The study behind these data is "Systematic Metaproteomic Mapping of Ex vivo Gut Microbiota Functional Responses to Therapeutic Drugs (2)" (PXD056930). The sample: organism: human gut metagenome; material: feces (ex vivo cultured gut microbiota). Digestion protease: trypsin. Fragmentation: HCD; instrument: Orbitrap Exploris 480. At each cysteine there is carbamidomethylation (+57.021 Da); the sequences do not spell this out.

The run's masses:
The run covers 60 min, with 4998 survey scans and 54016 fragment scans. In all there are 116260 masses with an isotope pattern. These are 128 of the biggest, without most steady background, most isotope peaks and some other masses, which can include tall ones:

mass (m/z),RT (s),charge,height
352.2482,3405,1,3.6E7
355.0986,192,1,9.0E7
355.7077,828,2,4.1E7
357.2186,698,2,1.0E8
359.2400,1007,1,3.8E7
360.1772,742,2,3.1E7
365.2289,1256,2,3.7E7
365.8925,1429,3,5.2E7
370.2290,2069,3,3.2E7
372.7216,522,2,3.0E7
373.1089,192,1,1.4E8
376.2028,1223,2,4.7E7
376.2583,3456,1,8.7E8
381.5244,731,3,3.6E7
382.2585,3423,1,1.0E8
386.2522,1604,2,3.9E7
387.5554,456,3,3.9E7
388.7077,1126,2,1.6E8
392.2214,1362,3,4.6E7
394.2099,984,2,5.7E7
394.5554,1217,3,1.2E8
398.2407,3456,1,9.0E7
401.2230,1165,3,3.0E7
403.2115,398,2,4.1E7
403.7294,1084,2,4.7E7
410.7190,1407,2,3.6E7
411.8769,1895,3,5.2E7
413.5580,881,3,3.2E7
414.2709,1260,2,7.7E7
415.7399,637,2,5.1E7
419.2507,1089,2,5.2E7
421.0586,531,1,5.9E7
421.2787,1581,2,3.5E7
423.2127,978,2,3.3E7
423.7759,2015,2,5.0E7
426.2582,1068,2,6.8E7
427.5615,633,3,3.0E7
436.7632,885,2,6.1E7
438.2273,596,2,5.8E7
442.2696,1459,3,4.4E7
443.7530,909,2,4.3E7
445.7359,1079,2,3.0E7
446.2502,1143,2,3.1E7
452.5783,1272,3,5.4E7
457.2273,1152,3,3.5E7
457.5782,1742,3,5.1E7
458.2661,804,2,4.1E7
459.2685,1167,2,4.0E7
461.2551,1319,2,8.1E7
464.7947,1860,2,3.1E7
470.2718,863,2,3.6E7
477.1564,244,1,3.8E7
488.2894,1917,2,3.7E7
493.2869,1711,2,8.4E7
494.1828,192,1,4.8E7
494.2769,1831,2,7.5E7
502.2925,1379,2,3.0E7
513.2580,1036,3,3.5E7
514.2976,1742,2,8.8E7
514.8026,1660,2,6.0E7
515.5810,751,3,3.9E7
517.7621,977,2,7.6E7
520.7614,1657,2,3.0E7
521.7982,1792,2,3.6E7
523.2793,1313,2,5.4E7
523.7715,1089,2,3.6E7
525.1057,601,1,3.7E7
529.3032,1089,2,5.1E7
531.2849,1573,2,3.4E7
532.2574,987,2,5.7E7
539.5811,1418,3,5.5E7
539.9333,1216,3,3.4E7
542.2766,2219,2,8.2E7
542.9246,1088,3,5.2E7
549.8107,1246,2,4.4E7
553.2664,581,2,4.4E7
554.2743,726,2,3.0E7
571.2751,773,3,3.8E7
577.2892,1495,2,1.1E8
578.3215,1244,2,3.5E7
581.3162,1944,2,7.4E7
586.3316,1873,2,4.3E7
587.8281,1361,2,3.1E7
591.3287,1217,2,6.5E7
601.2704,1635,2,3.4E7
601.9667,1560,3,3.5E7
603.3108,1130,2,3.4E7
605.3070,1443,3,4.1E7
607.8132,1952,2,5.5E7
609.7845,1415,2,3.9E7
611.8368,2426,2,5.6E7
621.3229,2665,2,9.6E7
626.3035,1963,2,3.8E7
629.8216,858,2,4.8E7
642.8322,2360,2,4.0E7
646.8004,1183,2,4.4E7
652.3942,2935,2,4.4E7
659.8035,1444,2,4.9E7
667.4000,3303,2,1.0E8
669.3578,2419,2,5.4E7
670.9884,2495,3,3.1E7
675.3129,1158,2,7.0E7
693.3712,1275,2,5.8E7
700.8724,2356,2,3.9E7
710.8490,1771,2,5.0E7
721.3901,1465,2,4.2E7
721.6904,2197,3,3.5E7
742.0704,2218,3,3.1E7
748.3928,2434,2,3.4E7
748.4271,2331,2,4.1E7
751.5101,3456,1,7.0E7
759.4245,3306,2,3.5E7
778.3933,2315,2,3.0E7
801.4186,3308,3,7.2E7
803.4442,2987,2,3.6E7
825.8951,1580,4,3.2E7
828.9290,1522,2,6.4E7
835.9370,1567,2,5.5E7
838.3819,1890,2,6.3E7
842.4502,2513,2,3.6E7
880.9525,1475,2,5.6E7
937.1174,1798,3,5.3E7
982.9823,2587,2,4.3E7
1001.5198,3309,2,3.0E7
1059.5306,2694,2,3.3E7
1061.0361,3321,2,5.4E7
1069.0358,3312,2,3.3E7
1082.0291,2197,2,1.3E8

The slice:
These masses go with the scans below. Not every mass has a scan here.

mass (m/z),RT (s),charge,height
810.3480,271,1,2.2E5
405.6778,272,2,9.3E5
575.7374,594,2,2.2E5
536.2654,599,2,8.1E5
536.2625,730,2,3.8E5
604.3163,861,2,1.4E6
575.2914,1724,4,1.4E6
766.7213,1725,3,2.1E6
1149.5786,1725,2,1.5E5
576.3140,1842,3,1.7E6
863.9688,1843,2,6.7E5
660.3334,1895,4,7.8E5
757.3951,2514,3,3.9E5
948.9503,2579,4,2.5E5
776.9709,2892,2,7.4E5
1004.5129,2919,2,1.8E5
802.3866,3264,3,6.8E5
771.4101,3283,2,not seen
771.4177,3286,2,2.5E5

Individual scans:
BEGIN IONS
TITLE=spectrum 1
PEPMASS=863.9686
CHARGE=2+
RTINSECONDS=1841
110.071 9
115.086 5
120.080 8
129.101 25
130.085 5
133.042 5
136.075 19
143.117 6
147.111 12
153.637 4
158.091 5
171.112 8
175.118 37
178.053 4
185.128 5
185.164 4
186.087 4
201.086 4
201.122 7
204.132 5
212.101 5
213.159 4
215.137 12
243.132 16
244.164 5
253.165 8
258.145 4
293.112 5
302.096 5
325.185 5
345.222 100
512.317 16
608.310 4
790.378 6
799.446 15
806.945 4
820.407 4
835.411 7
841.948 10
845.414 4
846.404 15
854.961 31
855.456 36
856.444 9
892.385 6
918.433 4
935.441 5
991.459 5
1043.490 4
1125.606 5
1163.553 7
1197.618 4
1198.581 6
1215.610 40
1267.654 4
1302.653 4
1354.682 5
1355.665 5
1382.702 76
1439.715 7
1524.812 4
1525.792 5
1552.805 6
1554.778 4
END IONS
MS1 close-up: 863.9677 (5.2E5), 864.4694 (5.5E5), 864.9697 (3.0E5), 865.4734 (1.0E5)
Putative peptide: EIIRPTVQGMAADGIR 0.99
Labelled peaks: 175.118 y1; 345.222 y3; 790.378 y8; 918.433 y9; 1215.610 y12; 608.310 y12^2+; 799.446 y15^2+; 243.132 b2; 512.317 b4; 1125.606 b10; 1267.654 b12; 1382.702 b13; 1439.715 b14; 1552.805 b15; 158.091 y1-17; 1198.581 y12-17; 1354.682 y13-17; 215.137 a2; 1524.812 a15; 854.961 prec-18^2+; 855.456 prec-17^2+; 143.117 internal GI-28; 171.112 internal GI; 186.087 internal QG; 201.122 internal TV

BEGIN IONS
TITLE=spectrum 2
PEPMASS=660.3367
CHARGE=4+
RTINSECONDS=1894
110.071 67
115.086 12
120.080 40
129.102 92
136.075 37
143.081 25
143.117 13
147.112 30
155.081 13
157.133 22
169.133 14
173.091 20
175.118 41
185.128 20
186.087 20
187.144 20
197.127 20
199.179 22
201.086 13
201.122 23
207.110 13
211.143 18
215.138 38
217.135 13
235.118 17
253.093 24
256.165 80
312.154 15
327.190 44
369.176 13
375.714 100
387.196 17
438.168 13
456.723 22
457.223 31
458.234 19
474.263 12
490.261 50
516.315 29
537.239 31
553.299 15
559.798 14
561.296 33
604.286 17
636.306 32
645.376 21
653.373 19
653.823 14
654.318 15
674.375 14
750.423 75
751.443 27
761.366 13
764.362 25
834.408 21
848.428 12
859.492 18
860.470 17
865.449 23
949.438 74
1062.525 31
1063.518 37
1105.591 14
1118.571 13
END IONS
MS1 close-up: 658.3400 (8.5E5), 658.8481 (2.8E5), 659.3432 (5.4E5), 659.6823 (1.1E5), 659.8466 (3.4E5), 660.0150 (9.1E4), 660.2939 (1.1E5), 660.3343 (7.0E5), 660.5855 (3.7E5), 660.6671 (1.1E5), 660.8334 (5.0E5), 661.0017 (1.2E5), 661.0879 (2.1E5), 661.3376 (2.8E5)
Putative peptide: HDGQVVQKGEEVVDGPVDPHDILR 0.99
Labelled peaks: 175.118 y1; 516.315 y4; 653.373 y5; 327.190 y5^2+; 750.423 y6; 375.714 y6^2+; 865.449 y7; 559.798 y10^2+; 253.093 b2; 438.168 b4; 537.239 b5; 636.306 b6; 764.362 b7; 604.286 b11^2+; 653.823 b12^2+; 848.428 y7-17; 312.154 internal PVD; 369.176 internal VDGP; 110.071 Imm-H

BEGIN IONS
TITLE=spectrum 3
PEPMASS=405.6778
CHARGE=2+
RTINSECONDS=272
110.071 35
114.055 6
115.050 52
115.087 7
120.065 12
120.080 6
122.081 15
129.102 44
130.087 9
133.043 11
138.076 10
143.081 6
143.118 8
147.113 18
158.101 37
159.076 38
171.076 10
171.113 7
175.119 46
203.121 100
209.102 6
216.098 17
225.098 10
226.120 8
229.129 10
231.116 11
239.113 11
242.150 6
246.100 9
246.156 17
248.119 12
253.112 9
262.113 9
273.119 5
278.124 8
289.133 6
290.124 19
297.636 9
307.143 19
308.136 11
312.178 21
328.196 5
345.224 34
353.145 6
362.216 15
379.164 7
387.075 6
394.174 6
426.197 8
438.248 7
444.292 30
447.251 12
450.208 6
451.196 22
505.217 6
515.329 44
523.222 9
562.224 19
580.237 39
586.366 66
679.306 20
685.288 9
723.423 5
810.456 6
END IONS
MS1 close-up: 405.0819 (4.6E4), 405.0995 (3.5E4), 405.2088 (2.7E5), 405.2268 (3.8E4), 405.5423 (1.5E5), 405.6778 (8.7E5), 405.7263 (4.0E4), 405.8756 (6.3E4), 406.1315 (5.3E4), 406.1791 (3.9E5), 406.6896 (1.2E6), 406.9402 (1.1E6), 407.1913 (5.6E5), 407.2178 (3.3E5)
Putative peptide: MVEGSCK 0.99
Labelled peaks: 147.113 y1; 307.143 y2; 394.174 y3; 451.196 y4; 580.237 y5; 679.306 y6; 231.116 b2; 129.102 y1-18; 130.087 y1-17; 289.133 y2-18; 562.224 y5-18; 203.121 a2; 133.043 Imm-C(cam)

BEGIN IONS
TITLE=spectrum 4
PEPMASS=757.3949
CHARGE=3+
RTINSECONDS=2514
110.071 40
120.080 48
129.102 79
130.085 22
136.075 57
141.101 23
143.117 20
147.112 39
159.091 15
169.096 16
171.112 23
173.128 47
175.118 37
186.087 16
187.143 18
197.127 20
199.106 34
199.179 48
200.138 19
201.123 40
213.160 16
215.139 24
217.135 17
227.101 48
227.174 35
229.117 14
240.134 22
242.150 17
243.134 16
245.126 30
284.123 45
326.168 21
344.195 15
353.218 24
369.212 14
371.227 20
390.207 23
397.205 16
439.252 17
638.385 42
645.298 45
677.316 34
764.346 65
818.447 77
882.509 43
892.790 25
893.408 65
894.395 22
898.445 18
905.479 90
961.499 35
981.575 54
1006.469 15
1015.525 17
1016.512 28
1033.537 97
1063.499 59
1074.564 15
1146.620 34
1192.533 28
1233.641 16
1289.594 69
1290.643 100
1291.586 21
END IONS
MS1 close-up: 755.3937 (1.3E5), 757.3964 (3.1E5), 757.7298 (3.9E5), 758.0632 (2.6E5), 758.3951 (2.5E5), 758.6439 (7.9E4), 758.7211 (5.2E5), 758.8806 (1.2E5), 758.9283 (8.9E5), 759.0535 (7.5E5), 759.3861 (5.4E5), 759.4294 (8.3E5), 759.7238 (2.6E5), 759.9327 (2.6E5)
Putative peptide: KAPEVLPFVPEGLESGTEGASR 0.99
Labelled peaks: 175.118 y1; 390.207 y4; 677.316 y7; 764.346 y8; 893.408 y9; 1006.469 y10; 1063.499 y11; 1192.533 y12; 1289.594 y13; 645.298 y13^2+; 200.138 b2; 638.385 b6; 882.509 b8; 981.575 b9; 245.126 y2-17; 284.123 internal PEG; 326.168 internal PEV; 344.195 internal PFV; 397.205 internal APEV; 439.252 internal PEVL; 120.080 Imm-F

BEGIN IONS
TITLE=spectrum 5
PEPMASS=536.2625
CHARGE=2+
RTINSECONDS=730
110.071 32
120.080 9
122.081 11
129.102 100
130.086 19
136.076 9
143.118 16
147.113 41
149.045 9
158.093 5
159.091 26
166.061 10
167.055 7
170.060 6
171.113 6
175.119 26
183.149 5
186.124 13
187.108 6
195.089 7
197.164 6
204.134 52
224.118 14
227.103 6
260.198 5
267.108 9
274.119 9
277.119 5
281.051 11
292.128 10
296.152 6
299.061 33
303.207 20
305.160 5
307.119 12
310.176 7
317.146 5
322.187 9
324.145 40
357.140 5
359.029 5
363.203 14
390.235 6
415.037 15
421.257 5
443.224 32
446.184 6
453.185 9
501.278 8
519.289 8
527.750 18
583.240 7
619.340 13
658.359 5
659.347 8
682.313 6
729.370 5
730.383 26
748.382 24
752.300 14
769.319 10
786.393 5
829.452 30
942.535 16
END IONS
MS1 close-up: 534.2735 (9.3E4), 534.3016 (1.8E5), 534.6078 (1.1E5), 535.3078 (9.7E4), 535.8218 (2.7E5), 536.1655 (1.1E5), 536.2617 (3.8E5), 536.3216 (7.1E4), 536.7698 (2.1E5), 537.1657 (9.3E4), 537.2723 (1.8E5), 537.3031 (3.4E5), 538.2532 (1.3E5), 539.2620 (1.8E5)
Putative peptide: WHESSAAVGK 0.99
Labelled peaks: 147.113 y1; 204.134 y2; 619.340 y7; 310.176 y7^2+; 748.382 y8; 443.224 y9^2+; 324.145 b2; 453.185 b3; 769.319 b7; 129.102 y1-18; 130.086 y1-17; 186.124 y2-18; 187.108 y2-17; 296.152 a2; 527.750 prec-17^2+; 143.118 internal AV-28; 171.113 internal AV; 267.108 internal HE; 317.146 internal SSAA; 110.071 Imm-H; 159.091 Imm-W

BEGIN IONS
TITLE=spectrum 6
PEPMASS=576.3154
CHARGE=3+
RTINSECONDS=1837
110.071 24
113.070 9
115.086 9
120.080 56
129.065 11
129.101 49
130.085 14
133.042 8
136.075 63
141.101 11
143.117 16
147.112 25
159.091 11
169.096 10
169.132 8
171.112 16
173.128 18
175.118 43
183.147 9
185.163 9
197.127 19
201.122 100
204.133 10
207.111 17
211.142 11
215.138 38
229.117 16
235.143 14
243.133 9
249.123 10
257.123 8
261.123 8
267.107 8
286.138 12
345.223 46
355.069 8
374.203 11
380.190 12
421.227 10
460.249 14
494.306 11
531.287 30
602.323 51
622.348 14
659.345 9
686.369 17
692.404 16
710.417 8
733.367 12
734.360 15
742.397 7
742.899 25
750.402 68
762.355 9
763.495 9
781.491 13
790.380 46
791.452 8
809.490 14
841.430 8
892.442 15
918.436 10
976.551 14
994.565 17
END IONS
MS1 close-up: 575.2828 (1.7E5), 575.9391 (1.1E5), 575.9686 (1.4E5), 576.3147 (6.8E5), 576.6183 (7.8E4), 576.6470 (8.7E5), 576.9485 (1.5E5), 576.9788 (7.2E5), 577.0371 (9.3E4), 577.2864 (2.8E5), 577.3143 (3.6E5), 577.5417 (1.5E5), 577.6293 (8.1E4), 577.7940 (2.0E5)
Same neutral mass as scan 1, in a different charge state and at about the same time. The peaks in common include that scan's b2, y1, y3, y8 and y9.
Putative peptide: EIIRPTVQGMAADGIR 0.99
Labelled peaks: 175.118 y1; 345.223 y3; 460.249 y4; 531.287 y5; 602.323 y6; 733.367 y7; 790.380 y8; 918.436 y9; 742.899 y14^2+; 243.133 b2; 710.417 b6; 809.490 b7; 994.565 b9; 494.306 b4-18; 692.404 b6-18; 976.551 b9-18; 215.138 a2; 781.491 a7; 286.138 internal DGI

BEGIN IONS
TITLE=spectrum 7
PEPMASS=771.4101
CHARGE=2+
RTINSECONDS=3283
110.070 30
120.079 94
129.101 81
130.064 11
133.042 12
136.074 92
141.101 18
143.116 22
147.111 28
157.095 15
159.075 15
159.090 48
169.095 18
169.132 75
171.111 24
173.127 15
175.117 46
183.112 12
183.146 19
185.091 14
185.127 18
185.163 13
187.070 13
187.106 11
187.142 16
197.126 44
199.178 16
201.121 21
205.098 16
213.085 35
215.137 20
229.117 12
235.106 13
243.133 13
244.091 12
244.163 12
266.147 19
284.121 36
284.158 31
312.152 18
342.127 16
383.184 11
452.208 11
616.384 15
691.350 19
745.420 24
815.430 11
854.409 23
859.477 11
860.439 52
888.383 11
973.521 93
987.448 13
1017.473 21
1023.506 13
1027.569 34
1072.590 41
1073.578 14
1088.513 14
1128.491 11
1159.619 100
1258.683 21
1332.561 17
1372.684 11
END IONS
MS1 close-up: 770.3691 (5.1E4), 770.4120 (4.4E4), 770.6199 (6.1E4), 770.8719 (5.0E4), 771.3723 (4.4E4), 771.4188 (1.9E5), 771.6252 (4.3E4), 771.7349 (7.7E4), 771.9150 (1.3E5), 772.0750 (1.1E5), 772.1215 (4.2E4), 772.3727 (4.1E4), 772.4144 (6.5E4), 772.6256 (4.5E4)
Putative peptide: DAPVSVIDEALASVR 0.99
Labelled peaks: 175.117 y1; 745.420 y7; 860.439 y8; 973.521 y9; 1072.590 y10; 1159.619 y11; 1258.683 y12; 187.070 b2; 284.121 b3; 383.184 b4; 452.208 b5-18; 159.075 a2; 266.147 internal PVS-18; 284.158 internal PVS

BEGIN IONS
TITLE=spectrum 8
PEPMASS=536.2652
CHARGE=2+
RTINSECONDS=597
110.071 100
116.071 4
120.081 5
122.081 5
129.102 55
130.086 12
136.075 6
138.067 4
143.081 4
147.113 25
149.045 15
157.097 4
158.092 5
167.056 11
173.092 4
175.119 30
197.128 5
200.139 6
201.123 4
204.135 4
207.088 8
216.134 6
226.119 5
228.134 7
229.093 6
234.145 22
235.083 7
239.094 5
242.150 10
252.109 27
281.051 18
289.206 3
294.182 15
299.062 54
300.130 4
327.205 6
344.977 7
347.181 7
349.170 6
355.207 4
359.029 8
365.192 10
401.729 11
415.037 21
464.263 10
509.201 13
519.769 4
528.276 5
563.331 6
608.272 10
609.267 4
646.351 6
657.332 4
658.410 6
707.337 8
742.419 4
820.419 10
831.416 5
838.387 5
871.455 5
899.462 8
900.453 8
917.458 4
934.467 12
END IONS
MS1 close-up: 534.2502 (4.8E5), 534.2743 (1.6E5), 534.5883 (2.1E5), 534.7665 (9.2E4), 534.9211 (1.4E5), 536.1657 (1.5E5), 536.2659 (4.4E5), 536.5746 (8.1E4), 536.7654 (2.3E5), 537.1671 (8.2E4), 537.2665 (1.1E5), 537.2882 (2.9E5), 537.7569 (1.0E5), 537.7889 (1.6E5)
Putative peptide: HNIVVCDSK 0.99
Labelled peaks: 147.113 y1; 234.145 y2; 349.170 y3; 509.201 y4; 608.272 y5; 707.337 y6; 820.419 y7; 934.467 y8; 252.109 b2; 365.192 b3; 464.263 b4; 563.331 b5; 838.387 b7; 129.102 y1-18; 130.086 y1-17; 216.134 y2-18; 235.083 b2-17; 347.181 b3-18; 200.139 internal NI-28; 228.134 internal NI; 327.205 internal NIV; 110.071 Imm-H

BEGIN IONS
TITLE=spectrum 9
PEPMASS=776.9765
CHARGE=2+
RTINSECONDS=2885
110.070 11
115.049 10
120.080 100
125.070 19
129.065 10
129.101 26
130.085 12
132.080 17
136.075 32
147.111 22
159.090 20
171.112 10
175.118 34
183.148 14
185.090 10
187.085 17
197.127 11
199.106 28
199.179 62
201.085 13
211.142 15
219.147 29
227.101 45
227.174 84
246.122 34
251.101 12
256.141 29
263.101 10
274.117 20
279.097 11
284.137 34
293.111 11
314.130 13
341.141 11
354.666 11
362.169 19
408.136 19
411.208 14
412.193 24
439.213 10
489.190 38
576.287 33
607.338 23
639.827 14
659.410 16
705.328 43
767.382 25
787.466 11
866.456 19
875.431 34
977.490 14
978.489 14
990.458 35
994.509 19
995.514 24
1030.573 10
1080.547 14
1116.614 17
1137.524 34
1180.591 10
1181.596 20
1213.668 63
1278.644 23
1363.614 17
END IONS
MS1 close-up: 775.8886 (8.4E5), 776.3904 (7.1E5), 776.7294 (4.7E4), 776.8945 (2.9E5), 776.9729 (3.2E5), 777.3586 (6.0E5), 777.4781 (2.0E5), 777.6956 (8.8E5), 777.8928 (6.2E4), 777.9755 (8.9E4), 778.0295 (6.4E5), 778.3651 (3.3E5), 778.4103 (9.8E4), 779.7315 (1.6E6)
Putative peptide: IIIPSEIQGIAGLTK 0.90
Labelled peaks: 147.111 y1; 659.410 y7; 787.466 y8; 1116.614 y11; 1213.668 y12; 607.338 y12^2+; 227.174 b2; 129.101 y1-18; 130.085 y1-17; 199.179 a2; 314.130 internal PSE
Likely also present: FVDYELAEPEFDVAECQLR (3+, m/z 777.36): 175.118 y1; 362.169 b3; 576.287 y4; 705.328 y5; 875.431 y7; 990.458 y8; 1137.524 y9; 1363.614 y11

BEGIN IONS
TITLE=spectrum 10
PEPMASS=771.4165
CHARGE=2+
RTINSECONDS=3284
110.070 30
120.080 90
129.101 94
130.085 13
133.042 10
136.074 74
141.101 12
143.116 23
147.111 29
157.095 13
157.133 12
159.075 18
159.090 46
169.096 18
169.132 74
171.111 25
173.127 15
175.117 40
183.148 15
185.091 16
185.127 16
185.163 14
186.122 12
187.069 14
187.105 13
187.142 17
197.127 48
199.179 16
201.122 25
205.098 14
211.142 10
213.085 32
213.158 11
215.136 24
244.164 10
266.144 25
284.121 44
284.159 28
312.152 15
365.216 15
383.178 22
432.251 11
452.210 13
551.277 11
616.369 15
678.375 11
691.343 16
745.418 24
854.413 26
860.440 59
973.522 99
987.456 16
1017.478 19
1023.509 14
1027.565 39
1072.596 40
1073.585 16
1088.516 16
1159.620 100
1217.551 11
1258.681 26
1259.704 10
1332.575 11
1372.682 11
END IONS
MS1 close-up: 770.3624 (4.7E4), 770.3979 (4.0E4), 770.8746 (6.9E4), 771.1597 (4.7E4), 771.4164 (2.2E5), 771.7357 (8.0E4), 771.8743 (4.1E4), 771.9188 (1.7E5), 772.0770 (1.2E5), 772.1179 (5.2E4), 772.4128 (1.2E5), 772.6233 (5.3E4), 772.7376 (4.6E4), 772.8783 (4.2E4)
Same precursor as scan 7 and at about the same time. The peaks in common include that scan's b3, y1, y7, y8, y9, y10, y11 and y12.
Putative peptide: DAPVSVIDEALASVR 0.99
Labelled peaks: 175.117 y1; 432.251 y4; 616.369 y6; 745.418 y7; 860.440 y8; 973.522 y9; 1072.596 y10; 1159.620 y11; 1258.681 y12; 678.375 y13^2+; 187.069 b2; 284.121 b3; 452.210 b5-18; 551.277 b6-18; 159.075 a2; 284.159 internal PVS

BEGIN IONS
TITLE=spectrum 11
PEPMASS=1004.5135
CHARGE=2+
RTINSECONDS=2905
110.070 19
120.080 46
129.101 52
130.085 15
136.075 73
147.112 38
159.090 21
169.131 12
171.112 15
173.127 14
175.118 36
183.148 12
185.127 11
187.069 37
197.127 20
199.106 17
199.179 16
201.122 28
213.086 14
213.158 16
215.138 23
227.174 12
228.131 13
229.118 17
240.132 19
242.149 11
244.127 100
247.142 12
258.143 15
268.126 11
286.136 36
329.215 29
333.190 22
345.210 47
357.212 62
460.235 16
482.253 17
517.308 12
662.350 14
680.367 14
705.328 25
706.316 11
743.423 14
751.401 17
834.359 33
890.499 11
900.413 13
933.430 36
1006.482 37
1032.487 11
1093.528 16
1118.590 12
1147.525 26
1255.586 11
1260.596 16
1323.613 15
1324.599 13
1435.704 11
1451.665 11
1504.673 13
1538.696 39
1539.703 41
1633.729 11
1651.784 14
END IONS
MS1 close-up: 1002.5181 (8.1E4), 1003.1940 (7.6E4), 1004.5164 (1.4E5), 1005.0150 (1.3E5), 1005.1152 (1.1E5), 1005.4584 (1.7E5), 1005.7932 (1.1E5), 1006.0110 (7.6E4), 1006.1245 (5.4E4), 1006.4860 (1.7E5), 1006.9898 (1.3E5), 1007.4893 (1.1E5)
Putative peptide: SGVIISQDDGDAVAYALWK 0.90
Labelled peaks: 147.112 y1; 333.190 y2; 517.308 y4; 680.367 y5; 751.401 y6; 1323.613 y12; 1451.665 y13; 1538.696 y14; 1651.784 y15; 244.127 b3; 357.212 b4; 129.101 y1-18; 130.085 y1-17; 329.215 a4; 242.149 internal AVA; 286.136 internal DAV; 136.075 Imm-Y; 159.090 Imm-W; 1539.703 y14 iso1

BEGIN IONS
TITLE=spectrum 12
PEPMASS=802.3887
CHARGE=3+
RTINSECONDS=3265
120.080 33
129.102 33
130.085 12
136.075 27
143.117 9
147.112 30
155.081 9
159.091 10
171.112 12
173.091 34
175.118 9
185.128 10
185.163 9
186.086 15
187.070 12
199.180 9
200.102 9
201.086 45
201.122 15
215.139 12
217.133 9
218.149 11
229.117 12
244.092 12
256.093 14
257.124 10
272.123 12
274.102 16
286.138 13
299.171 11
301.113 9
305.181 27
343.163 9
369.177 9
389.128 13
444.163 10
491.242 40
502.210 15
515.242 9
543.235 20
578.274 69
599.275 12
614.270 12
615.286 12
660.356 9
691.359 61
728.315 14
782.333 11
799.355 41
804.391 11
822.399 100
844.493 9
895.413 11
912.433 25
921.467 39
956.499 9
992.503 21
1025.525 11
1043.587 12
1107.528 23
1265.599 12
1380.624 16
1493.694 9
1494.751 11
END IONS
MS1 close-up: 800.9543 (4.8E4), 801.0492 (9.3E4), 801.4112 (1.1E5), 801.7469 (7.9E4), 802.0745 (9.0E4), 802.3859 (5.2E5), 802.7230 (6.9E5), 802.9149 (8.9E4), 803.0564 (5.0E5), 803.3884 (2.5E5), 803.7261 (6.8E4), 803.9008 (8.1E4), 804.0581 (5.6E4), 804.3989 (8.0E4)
Putative peptide: AEAGDVANAILDGTDAVMLSGESAK 0.99
Labelled peaks: 147.112 y1; 218.149 y2; 305.181 y3; 491.242 y5; 578.274 y6; 691.359 y7; 822.399 y8; 921.467 y9; 992.503 y10; 1107.528 y11; 1265.599 y13; 1380.624 y14; 1493.694 y15; 201.086 b2; 272.123 b3; 543.235 b6; 614.270 b7; 728.315 b8; 799.355 b9; 912.433 b10; 1025.525 b11; 129.102 y1-18; 130.085 y1-17; 201.122 y2-17; 804.391 y8-18; 782.333 b9-17; 895.413 b10-17; 173.091 a2; 515.242 a6; 143.117 internal VA-28; 171.112 internal VA; 185.128 internal AI; 186.086 internal AN; 187.070 internal DA; 229.117 internal LD; 244.092 internal AGD; 256.093 internal DGT-18; 257.124 internal ANA; 274.102 internal DGT; 286.138 internal DVA; 299.171 internal NAI; 389.128 internal DGTD

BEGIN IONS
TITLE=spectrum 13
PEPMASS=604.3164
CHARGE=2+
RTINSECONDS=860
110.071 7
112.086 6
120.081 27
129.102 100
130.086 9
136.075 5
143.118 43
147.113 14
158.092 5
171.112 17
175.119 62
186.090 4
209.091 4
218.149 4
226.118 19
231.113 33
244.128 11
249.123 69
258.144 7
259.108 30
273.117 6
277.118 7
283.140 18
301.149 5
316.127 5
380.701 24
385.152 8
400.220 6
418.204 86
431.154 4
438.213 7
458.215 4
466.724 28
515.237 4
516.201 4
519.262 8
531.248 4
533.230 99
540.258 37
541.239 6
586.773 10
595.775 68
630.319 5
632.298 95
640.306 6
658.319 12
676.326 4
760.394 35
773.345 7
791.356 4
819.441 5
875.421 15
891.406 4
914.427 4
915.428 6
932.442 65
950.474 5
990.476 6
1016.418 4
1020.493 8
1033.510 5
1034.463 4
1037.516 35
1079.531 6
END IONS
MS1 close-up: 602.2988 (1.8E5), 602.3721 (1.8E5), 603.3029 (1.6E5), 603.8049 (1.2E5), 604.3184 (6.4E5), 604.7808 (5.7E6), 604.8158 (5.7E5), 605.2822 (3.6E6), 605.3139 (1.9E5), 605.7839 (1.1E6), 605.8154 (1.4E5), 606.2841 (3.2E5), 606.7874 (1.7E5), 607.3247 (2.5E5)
Putative peptide: AVSMARPYNAK 0.90
Labelled peaks: 147.113 y1; 218.149 y2; 819.441 y7; 950.474 y8; 1037.516 y9; 519.262 y9^2+; 171.112 b2; 258.144 b3; 990.476 b9; 129.102 y1-18; 130.086 y1-17; 1020.493 y9-17; 143.118 a2; 112.086 Imm-R-17; 136.075 Imm-Y
Likely also present: EFGDKVDGADR (2+, m/z 604.78): 175.119 y1; 277.118 b2; 418.204 y4; 533.230 y5; 632.298 y6; 676.326 b6; 760.394 y7; 791.356 b7; 875.421 y8; 932.442 y9

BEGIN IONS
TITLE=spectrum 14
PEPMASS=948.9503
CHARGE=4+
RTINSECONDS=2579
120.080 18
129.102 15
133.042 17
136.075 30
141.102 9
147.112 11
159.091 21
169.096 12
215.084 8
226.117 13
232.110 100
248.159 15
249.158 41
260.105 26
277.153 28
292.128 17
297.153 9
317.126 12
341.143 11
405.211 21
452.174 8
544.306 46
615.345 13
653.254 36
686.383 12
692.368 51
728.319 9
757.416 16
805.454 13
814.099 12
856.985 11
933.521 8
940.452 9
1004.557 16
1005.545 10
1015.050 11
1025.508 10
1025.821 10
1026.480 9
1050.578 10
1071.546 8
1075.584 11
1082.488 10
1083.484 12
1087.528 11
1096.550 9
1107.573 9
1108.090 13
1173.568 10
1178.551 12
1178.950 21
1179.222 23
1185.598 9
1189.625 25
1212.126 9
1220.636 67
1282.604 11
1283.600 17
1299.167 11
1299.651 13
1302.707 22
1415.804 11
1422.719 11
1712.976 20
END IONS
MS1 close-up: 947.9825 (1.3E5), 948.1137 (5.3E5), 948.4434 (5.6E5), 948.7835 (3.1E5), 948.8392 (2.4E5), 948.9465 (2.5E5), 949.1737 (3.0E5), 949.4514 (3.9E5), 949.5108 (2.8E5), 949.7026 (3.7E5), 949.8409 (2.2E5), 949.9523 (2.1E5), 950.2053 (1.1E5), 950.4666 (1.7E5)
Putative peptide: CVGCNQCAFVCSHATIRPFQLTADELAAAPAQTK 0.90
Labelled peaks: 147.112 y1; 248.159 y2; 544.306 y5; 615.345 y6; 686.383 y7; 757.416 y8; 1185.598 y12; 1299.167 y24^2+; 1025.508 y28^3+; 1178.551 y32^3+; 260.105 b2; 317.126 b3; 129.102 y1-18; 1096.550 y11-18; 133.042 a1; 232.110 a2; 297.153 internal PAQ; 120.080 Imm-F

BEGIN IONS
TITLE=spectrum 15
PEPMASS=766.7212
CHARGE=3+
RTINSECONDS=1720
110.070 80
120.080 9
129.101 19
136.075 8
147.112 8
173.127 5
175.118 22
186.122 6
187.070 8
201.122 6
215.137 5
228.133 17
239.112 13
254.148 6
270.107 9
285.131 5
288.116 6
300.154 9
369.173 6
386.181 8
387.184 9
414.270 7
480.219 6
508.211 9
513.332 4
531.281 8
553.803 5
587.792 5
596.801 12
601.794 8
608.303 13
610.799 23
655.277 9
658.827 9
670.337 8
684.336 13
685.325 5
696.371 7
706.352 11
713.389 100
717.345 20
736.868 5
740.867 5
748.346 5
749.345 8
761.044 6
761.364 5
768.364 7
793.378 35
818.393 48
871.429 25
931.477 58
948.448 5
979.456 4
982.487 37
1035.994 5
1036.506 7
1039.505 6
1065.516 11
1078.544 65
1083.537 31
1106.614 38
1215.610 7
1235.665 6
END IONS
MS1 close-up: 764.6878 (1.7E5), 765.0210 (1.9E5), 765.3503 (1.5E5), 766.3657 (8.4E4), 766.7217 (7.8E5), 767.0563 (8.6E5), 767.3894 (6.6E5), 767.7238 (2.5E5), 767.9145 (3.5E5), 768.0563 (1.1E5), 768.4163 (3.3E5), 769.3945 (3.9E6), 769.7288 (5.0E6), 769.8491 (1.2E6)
Putative peptide: RVQITDPGDTHFITGEQVER 0.99
Labelled peaks: 175.118 y1; 531.281 y4; 717.345 y6; 818.393 y7; 931.477 y8; 1078.544 y9; 1215.610 y10; 608.303 y10^2+; 658.827 y11^2+; 793.378 y14^2+; 713.389 b6; 982.487 b9; 1083.537 b10; 610.799 b11^2+; 684.336 b12^2+; 740.867 b13^2+; 120.080 b2-17^2+; 1065.516 b10-18; 601.794 b11-18^2+; 761.044 prec-17^3+; 187.070 internal GE; 215.137 internal IT; 228.133 internal VQ; 239.112 internal TH; 270.107 internal DPG; 285.131 internal HF; 288.116 internal TGE; 386.181 internal THF; 508.211 internal PGDTH; 655.277 internal PGDTHF; 110.070 Imm-H

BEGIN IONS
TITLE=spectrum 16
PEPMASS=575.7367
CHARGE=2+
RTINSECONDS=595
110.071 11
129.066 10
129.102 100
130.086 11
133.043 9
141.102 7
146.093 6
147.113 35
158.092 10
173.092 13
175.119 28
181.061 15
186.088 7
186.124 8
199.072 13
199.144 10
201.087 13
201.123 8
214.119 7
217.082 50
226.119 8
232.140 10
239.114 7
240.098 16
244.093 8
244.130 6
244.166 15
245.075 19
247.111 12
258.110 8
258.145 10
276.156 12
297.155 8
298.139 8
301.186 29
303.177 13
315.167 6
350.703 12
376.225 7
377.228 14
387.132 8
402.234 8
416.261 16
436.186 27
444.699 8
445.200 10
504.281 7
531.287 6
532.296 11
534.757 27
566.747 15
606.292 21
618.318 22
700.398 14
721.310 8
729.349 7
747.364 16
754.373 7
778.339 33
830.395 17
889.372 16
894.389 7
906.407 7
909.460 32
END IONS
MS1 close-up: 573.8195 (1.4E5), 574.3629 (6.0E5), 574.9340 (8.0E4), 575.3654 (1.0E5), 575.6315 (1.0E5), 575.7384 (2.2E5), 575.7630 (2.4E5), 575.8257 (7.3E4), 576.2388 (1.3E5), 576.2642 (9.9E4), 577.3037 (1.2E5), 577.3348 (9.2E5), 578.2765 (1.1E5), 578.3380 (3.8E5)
Putative peptide: DEQGDGLCEK 0.99
Labelled peaks: 147.113 y1; 276.156 y2; 436.186 y3; 606.292 y5; 778.339 y7; 906.407 y8; 245.075 b2; 129.102 y1-18; 130.086 y1-17; 258.145 y2-18; 889.372 y8-17; 444.699 y8-18^2+; 217.082 a2; 133.043 Imm-C(cam)

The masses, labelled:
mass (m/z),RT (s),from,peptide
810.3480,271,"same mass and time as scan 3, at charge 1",MVEGSCK
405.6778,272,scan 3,MVEGSCK
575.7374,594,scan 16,DEQGDGLCEK
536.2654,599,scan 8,HNIVVCDSK
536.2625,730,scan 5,WHESSAAVGK
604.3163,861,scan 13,AVSMARPYNAK
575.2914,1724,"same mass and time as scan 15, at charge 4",RVQITDPGDTHFITGEQVER
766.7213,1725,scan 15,RVQITDPGDTHFITGEQVER
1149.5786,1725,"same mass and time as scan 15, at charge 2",RVQITDPGDTHFITGEQVER
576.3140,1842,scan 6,EIIRPTVQGMAADGIR
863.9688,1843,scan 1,EIIRPTVQGMAADGIR
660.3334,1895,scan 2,HDGQVVQKGEEVVDGPVDPHDILR
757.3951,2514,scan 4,KAPEVLPFVPEGLESGTEGASR
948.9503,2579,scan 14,CVGCNQCAFVCSHATIRPFQLTADELAAAPAQTK
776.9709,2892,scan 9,IIIPSEIQGIAGLTK
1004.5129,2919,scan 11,SGVIISQDDGDAVAYALWK
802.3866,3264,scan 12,AEAGDVANAILDGTDAVMLSGESAK
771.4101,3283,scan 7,DAPVSVIDEALASVR
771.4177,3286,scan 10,DAPVSVIDEALASVR